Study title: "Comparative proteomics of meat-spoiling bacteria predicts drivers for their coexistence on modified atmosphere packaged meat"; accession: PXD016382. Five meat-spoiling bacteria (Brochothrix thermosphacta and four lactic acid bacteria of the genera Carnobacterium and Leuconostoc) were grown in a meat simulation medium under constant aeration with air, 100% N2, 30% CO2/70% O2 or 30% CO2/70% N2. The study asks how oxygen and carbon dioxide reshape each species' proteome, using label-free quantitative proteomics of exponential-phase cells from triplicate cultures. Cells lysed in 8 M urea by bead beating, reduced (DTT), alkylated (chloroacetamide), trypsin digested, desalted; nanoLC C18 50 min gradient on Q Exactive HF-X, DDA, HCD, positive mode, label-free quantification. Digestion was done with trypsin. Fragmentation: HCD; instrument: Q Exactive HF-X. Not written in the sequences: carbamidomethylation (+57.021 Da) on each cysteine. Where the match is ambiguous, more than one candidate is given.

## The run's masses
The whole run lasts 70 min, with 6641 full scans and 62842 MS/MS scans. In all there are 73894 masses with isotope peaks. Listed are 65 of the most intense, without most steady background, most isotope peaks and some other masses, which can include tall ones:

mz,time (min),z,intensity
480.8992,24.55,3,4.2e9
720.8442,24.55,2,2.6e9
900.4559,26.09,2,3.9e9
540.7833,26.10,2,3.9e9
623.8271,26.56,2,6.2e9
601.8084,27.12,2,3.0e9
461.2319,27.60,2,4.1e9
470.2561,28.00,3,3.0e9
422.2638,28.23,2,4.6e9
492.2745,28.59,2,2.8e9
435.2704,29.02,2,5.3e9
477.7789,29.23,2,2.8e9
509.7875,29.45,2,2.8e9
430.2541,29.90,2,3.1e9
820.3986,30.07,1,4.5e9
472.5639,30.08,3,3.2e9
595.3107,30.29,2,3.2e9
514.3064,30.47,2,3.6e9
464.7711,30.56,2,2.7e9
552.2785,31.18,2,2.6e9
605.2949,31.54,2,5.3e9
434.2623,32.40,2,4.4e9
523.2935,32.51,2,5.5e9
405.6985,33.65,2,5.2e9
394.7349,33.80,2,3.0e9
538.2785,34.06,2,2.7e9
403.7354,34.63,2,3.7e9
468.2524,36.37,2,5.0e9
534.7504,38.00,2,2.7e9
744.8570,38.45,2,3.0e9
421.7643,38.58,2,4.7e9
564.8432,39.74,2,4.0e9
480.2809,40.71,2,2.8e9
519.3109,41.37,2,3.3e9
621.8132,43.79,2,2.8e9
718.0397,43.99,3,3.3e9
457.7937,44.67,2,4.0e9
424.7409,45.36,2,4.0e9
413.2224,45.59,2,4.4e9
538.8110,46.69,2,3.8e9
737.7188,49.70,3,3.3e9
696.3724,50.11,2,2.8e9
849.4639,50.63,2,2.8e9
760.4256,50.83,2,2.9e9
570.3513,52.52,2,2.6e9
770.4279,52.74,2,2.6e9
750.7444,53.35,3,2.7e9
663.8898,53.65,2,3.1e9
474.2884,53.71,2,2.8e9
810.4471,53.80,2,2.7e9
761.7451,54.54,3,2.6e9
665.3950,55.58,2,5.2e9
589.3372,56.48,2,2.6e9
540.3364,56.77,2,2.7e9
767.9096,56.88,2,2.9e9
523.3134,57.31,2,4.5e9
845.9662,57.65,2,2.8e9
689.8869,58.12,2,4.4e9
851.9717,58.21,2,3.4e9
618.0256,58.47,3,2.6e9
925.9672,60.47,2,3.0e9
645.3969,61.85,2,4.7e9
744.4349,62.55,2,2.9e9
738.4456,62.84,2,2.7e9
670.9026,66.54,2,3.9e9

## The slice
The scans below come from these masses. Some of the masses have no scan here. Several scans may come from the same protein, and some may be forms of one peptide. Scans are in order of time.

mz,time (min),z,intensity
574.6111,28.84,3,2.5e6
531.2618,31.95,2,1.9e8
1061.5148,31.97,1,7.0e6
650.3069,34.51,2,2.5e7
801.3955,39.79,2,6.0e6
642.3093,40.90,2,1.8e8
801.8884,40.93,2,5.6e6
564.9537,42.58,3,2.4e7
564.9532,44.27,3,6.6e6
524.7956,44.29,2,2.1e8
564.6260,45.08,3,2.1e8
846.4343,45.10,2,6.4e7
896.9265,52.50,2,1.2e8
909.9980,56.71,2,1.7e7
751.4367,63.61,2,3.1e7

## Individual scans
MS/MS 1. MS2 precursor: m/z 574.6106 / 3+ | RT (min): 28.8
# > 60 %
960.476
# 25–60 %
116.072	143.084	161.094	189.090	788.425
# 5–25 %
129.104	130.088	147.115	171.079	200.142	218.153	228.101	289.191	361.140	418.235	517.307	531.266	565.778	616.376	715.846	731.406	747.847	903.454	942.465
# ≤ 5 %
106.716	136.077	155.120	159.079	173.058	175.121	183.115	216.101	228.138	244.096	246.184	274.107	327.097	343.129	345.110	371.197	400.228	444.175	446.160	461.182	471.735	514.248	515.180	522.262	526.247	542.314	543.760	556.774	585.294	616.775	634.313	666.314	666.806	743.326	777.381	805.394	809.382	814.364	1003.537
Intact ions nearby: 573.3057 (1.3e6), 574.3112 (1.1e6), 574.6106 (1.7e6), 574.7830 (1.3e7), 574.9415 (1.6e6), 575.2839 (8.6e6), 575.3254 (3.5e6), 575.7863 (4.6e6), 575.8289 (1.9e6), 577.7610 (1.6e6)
Fragment assignments:
y1	175.121
y9^2+	616.775
y10^2+	666.314
y11^2+	747.847
b2	228.138
y10-64^2+	634.313
y11-64^2+	715.846
a2	200.142
imm(Y)	136.077
First choice: NIYVM(+15.99)TEEERHER
Probability correct: 90%
Further peaks fit a co-eluting peptide: STGDGDVVEAAK (2+), giving y1 147.115, b2 189.090, y2 218.153, y3 289.191, b4 361.140, y4 418.235, y5 517.307, y6 616.376, y7 731.406, y8 788.425, y9 903.454, y10 960.476

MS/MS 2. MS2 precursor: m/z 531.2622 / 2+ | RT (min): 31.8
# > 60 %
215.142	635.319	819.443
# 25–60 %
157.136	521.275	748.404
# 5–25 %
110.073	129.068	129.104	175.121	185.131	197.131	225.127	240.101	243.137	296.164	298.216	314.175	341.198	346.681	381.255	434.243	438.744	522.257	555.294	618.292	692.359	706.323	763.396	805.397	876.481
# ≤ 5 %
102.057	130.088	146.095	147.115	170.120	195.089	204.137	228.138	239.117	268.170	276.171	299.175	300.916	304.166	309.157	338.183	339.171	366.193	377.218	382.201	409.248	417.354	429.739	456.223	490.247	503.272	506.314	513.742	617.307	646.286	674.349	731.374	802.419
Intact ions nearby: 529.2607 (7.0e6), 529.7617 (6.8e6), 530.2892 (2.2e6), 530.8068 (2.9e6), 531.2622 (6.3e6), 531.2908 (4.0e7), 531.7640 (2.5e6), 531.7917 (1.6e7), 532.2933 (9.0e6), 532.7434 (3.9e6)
Fragment assignments:
y1	175.121
y2	304.166
y3	490.247
y5	706.323
y6	805.397
b2-18	239.117
b2-17	240.101
b3-18	338.183
b3-17	339.171
prec-18^2+	522.257
imm(E)	102.057
First choice: QQVSEWER
Probability correct: 90%
Further peaks fit a co-eluting peptide: EIAINSGTTR (2+), giving b2 243.137, y2 276.171, b3 314.175, y3 377.218, y4 434.243, y5 521.275, y6 635.319, y7 748.404, y8 819.443

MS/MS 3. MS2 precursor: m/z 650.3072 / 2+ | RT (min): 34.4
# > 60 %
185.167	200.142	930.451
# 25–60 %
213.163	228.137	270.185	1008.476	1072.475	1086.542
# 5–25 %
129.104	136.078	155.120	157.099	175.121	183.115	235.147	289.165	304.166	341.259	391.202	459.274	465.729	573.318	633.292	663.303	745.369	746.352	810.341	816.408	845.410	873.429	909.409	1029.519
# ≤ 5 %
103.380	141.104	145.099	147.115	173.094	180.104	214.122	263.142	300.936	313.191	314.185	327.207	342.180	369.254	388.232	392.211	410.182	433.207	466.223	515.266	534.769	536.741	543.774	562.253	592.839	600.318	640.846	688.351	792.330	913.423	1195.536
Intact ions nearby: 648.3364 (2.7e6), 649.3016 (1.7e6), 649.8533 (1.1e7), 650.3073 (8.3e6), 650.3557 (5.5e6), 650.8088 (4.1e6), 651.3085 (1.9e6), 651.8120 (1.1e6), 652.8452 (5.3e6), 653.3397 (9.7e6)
Relative to scan 1, this peptide measures about 422.21 Da lighter. The peaks in common include that scan's b2 and y1. Moved by the same mass, divided by the ion's charge: scan 1's y11^2+ to 536.741 (y8^2+ here).
Fragment assignments:
y1	175.121
y2	304.166
y3	433.207
y4	562.253
y5	663.303
y6	810.341
y7	909.409
y8	1072.475
y8^2+	536.741
b2	228.137
b3	391.202
y6-18	792.330
y7-64	845.410
y8-64	1008.476
a2	200.142
int(YVM(+15.99))	410.182
imm(Y)	136.078
First choice: NIYVM(+15.99)TEEER
Probability correct: 99%

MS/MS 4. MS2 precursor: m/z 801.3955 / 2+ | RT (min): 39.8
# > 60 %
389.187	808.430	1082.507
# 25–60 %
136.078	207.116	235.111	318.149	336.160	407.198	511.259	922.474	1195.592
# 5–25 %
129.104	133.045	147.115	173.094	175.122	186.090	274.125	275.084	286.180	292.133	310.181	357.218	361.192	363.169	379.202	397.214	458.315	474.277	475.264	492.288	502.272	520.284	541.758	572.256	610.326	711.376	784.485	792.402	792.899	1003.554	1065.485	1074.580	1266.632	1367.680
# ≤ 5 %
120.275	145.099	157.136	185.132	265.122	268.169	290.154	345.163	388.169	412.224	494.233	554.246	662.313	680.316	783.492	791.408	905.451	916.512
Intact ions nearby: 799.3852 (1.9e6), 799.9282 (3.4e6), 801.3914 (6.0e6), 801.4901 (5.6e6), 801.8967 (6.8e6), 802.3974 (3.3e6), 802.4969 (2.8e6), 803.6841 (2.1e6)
Fragment assignments:
y1	147.115
y2	310.181
y3	397.214
y4	511.259
y5	610.326
y6	711.376
y7	808.430
y8	922.474
y9	1082.507
y9^2+	541.758
y10	1195.592
y11	1266.632
y12	1367.680
b2	235.111
b3	336.160
b4	407.198
b5	520.284
b6	680.316
y1-18	129.104
y3-18	379.202
y4-17	494.233
y7-17	791.408
y8-17	905.451
y9-17	1065.485
b3-18	318.149
b4-18	389.187
b5-18	502.272
a2	207.116
a5	492.288
int(TA-28)	145.099
int(AI-28)	157.136
int(TA)	173.094
int(AI)	185.132
int(YT)	265.122
int(TAI-18)	268.169
int(IC)	274.125
int(CN)	275.084
int(TAI)	286.180
int(AIC)	345.163
int(ICN)	388.169
int(NPTV)	412.224
imm(C(cam))	133.045
imm(Y)	136.078
First choice: AYTAICNPTVNSYK
Probability correct: 99%

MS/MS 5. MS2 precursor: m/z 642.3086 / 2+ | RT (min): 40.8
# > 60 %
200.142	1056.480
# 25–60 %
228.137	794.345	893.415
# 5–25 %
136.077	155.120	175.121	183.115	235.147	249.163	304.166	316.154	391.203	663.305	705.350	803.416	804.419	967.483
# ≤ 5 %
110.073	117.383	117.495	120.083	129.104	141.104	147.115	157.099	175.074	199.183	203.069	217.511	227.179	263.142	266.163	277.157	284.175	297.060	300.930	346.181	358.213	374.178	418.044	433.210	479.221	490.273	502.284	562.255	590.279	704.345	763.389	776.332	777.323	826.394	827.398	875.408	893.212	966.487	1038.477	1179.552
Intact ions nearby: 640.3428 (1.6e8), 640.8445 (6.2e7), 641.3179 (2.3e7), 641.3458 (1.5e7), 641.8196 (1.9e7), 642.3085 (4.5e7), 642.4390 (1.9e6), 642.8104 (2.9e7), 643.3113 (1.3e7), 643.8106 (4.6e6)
Relative to scan 3, this peptide measures about 16.00 Da lighter. Recurring here: that scan's b2, b3, y1, y2, y3, y4 and y5. Shifted by that mass: that scan's y6 to 794.345, y7 to 893.415, y8 to 1056.480.
Fragment assignments:
y1	175.121
y2	304.166
y3	433.210
y4	562.255
y5	663.305
y6	794.345
y7	893.415
y8	1056.480
b2	228.137
b3	391.203
b4	490.273
y6-18	776.332
y6-17	777.323
y7-18	875.408
y8-18	1038.477
b3-17	374.178
a2	200.142
int(YV-28)	235.147
int(IY-28)	249.163
int(YV)	263.142
int(IY)	277.157
imm(Y)	136.077
First choice: NIYVMTEEER
Probability correct: 99%

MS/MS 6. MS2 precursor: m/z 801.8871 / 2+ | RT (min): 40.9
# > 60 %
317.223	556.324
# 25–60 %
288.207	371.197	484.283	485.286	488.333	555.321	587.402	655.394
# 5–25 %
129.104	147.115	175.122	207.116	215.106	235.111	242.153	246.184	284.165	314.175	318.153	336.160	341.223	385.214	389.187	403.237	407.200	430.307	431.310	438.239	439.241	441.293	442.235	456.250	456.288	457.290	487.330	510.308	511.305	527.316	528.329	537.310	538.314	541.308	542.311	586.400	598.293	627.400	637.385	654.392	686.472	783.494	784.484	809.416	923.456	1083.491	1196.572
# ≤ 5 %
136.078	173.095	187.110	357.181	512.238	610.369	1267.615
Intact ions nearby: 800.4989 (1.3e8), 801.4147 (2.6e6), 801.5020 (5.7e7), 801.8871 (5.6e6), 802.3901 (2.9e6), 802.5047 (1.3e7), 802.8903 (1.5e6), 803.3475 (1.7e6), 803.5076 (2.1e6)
Relative to scan 4, the neutral mass is about 0.98 Da heavier. Shared peaks include that scan's b2, b3, b4 and y1. Moved by the same mass: scan 4's y4 to 512.238, y7 to 809.416, y8 to 923.456, y9 to 1083.491, y10 to 1196.572.
Fragment assignments:
y1	147.115
y4	512.238
y7	809.416
y8	923.456
y9	1083.491
y10	1196.572
y11	1267.615
b2	235.111
b3	336.160
b4	407.200
y1-18	129.104
b3-18	318.153
b4-18	389.187
a2	207.116
imm(Y)	136.078
First choice: AYTAICNPTVN(+0.98)SYK
Probability correct: 85%
Alternative assignments: anything else (confidence 15%)

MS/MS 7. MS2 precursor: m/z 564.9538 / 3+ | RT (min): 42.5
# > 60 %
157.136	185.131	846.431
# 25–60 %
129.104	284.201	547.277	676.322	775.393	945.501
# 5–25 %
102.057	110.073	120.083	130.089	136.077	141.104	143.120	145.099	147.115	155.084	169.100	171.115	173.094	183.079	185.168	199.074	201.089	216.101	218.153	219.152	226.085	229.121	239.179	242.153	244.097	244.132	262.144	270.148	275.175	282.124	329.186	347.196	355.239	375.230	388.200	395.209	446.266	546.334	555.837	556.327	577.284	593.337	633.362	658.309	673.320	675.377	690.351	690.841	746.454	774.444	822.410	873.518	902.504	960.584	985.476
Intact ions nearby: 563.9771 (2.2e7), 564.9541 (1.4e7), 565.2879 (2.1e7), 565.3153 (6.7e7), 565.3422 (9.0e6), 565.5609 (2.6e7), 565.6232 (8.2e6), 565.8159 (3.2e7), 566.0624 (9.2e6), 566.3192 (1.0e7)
Fragment assignments:
y1	147.115
y2	218.153
y3	347.196
y4	446.266
y5	593.337
y7	822.410
b2	201.089
b9	985.476
y1-18	129.104
y1-17	130.089
y3-18	329.186
b2-18	183.079
b6-18	577.284
a1	102.057
a2	173.094
imm(H)	110.073
imm(F)	120.083
imm(Y)	136.077
First choice: EALGSHIYNN(+0.98)FVEAK
Probability correct: 50%
Alternative assignments: EALGSHIYN(+0.98)NFVEAK (confidence 45%)

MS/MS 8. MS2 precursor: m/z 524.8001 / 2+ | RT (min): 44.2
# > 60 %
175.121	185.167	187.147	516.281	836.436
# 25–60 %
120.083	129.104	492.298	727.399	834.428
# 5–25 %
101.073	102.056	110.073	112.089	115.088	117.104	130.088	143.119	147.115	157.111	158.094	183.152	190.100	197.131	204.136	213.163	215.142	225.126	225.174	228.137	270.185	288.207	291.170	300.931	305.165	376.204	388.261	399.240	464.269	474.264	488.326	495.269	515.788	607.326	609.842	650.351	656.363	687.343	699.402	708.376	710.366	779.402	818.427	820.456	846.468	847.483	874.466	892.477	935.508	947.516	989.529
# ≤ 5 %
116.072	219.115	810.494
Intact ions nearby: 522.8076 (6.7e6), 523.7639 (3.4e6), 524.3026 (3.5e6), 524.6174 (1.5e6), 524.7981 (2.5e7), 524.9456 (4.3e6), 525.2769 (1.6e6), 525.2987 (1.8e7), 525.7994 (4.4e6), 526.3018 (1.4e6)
Fragment assignments:
y1	175.121
y4	464.269
y5	650.351
y6	779.402
y7	892.477
b3	399.240
b5	656.363
b6	727.399
b7	874.466
y1-18	157.111
y1-17	158.094
y2-17	305.165
y3-17	376.204
b6-17	710.366
a6	699.402
a7	846.468
prec-18^2+	515.788
prec-17^2+	516.281
imm(E)	102.056
imm(R-17)	112.089
imm(F)	120.083
First choice: RLEWAAFR
Probability correct: 45%
Alternative assignments: RIEWAAFR (confidence 45%)

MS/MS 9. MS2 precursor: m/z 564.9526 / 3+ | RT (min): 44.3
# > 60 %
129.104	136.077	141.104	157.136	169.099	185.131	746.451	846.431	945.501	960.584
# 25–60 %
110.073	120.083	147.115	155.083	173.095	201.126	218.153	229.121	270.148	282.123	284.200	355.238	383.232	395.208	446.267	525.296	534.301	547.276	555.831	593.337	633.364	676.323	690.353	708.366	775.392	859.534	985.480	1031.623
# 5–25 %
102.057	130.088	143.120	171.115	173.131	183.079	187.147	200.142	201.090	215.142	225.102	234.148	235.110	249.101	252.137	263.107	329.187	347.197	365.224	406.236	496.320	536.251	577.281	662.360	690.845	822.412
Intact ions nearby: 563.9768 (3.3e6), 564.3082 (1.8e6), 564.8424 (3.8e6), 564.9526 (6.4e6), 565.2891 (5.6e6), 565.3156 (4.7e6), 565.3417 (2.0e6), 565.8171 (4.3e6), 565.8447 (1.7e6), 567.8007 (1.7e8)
Fragment assignments:
y1	147.115
y2	218.153
y3	347.197
y4	446.267
y5	593.337
y7	822.412
b2	201.090
b9	985.480
y1-18	129.104
y1-17	130.088
y2-18	200.142
y2-17	201.126
y3-18	329.187
b2-18	183.079
b6-18	577.281
a1	102.057
a2	173.095
int(GSH)	282.123
int(LGSH)	395.208
imm(H)	110.073
imm(F)	120.083
imm(Y)	136.077
First choice: EALGSHIYNN(+0.98)FVEAK
Probability correct: 95%

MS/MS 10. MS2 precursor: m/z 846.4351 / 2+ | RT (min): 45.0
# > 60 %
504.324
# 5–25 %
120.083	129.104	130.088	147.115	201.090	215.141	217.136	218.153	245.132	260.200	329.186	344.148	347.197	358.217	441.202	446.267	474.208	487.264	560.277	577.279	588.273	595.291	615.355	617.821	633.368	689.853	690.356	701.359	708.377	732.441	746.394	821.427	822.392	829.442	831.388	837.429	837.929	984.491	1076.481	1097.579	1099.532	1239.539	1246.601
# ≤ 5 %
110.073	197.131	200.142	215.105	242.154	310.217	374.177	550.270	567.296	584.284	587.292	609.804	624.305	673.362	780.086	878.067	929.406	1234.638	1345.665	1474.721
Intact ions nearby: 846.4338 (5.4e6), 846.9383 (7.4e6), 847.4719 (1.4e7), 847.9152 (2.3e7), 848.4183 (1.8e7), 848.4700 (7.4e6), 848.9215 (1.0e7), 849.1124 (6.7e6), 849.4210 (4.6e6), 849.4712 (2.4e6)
Compared with scan 9, this peptide measures about 0.98 Da lighter. Recurring here: that scan's b2, y1, y2, y3 and y4. Moved by the same mass: scan 9's y7 to 821.427.
Fragment assignments:
y1	147.115
y2	218.153
y3	347.197
y4	446.267
y7	821.427
y8	984.491
y9	1097.579
y10	1234.638
y10^2+	617.821
y12^2+	689.853
y13^2+	746.394
b2	201.090
b6	595.291
b7	708.377
b10	1099.532
b10^2+	550.270
b11	1246.601
b12	1345.665
b13	1474.721
y1-18	129.104
y1-17	130.088
y2-18	200.142
y3-18	329.186
b6-18	577.279
a6	567.296
prec-18^2+	837.429
int(ALG)	242.154
imm(H)	110.073
imm(F)	120.083
y12^2+ isotope	690.356
prec-18^2+ isotope	837.929
First choice: EALGSHIYNNFVEAK
Probability correct: 99%

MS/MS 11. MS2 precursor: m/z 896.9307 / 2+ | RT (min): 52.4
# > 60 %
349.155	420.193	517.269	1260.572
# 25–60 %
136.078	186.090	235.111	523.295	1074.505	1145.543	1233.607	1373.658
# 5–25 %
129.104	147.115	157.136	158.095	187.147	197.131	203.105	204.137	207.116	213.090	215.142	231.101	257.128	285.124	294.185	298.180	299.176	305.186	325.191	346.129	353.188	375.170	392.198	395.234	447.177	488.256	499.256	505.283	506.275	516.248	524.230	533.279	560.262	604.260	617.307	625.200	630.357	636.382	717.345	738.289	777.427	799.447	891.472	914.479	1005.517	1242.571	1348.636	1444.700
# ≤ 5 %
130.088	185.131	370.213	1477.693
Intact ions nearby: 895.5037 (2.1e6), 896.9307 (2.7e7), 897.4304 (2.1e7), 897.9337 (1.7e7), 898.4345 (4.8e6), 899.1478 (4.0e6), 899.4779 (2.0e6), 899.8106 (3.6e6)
Fragment assignments:
y1	147.115
y2	294.185
y3	395.234
y4	523.295
y5	636.382
y6	799.447
y7	914.479
y8	1074.505
y9	1145.543
y10	1260.572
y11	1373.658
y12	1444.700
b2	235.111
b3	349.155
b4	420.193
b5	533.279
y1-18	129.104
y1-17	130.088
y4-18	505.283
y10-18	1242.571
b5-17	516.248
a2	207.116
a4	392.198
int(AI-28)	157.136
int(AN-28)	158.095
int(AI)	185.131
int(AN)	186.090
int(ANA)	257.128
int(NAI)	299.176
int(ANAI)	370.213
imm(Y)	136.078
First choice: YANAIDACDYIQTFK
Probability correct: 99%
Further peaks fit a co-eluting peptide: ITTEDPMNNFLPDTGK (2+), giving y2 204.137, b2 215.142, y3 305.186, y5 517.269, b5 560.262, y6 630.357, y7 777.427, y8 891.472, y9 1005.517, y11 1233.607, y12 1348.636

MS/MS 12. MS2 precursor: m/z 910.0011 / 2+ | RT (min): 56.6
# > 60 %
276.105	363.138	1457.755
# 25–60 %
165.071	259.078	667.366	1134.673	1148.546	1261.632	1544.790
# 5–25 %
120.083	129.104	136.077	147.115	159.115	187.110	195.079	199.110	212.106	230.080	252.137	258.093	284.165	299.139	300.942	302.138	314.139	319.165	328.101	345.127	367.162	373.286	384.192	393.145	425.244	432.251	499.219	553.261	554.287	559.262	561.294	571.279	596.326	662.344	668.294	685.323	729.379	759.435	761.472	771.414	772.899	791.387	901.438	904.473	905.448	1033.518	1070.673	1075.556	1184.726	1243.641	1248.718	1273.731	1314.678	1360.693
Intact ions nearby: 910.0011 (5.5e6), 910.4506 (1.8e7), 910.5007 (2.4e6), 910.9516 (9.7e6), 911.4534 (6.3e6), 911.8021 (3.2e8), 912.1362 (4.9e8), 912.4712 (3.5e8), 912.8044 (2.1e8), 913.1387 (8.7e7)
Fragment assignments:
y1	147.115
y3	373.286
y7	761.472
y10	1134.673
y11	1248.718
y14^2+	759.435
b2	187.110
b3	302.138
b6	571.279
b7	685.323
y1-18	129.104
y10-64	1070.673
y11-64	1184.726
b7-17	668.294
a2	159.115
imm(Y)	136.077
First choice: SVDPTANPYLAM(+15.99)AVLLK
Probability correct: 90%

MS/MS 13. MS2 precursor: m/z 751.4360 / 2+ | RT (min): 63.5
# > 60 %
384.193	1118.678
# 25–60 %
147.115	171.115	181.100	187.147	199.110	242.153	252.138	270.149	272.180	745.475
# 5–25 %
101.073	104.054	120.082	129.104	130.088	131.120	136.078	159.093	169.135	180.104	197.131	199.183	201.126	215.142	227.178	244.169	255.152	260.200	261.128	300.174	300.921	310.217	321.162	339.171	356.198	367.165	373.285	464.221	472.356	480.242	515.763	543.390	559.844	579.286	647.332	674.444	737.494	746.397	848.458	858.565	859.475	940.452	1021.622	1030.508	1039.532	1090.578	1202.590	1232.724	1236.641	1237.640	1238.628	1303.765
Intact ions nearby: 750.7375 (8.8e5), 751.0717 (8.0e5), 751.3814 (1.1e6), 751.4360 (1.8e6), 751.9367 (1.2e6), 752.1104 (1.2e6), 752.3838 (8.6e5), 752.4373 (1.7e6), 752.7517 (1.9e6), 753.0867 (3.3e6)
Fragment assignments:
y1	147.115
y2	260.200
y3	373.285
y4	472.356
y5	543.390
y7	745.475
y8	858.565
y9	1021.622
y10	1118.678
y10^2+	559.844
y11	1232.724
y12	1303.765
b2	199.110
b3	270.149
b4	384.193
b10	1030.508
y1-18	129.104
y1-17	130.088
b2-18	181.100
b3-18	252.138
b4-17	367.165
b5-17	464.221
a2	171.115
a3	242.153
a4	356.198
int(LL-28)	199.183
int(LL)	227.178
int(PY)	261.128
int(PYLAMA)	647.332
imm(M)	104.054
imm(Y)	136.078
First choice: PTANPYLAMAVLLK
Probability correct: 99%

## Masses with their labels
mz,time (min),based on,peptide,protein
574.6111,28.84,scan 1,NIYVM(+15.99)TEEERHER,glnA
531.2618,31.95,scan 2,QQVSEWER,glnA
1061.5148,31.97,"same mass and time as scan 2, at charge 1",QQVSEWER,glnA
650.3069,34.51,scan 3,NIYVM(+15.99)TEEER,glnA
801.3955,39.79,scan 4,AYTAICNPTVNSYK,glnA
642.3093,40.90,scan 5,NIYVMTEEER,glnA
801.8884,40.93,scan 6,AYTAICNPTVN(+0.98)SYK,glnA
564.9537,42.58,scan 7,EALGSHIYNN(+0.98)FVEAK (site uncertain),glnA
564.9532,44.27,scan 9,EALGSHIYNN(+0.98)FVEAK,glnA
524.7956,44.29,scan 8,RLEWAAFR (I or L uncertain),glnA
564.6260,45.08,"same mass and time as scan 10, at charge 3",EALGSHIYNNFVEAK,glnA
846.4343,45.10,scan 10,EALGSHIYNNFVEAK,glnA
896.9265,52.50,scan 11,YANAIDACDYIQTFK,glnA
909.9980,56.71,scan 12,SVDPTANPYLAM(+15.99)AVLLK,glnA
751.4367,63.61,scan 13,PTANPYLAMAVLLK,glnA

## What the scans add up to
- Scans 1, 2, 3, 4, 5, 6, 7, 8, 9, 10, 11, 12 and 13: 9 peptides of Glutamine synthetase (glnA, A0AAW9JX88). These scans cover residues 201-215, 284-297, 336-352, 371-383 and 407-437 of its 444 residues.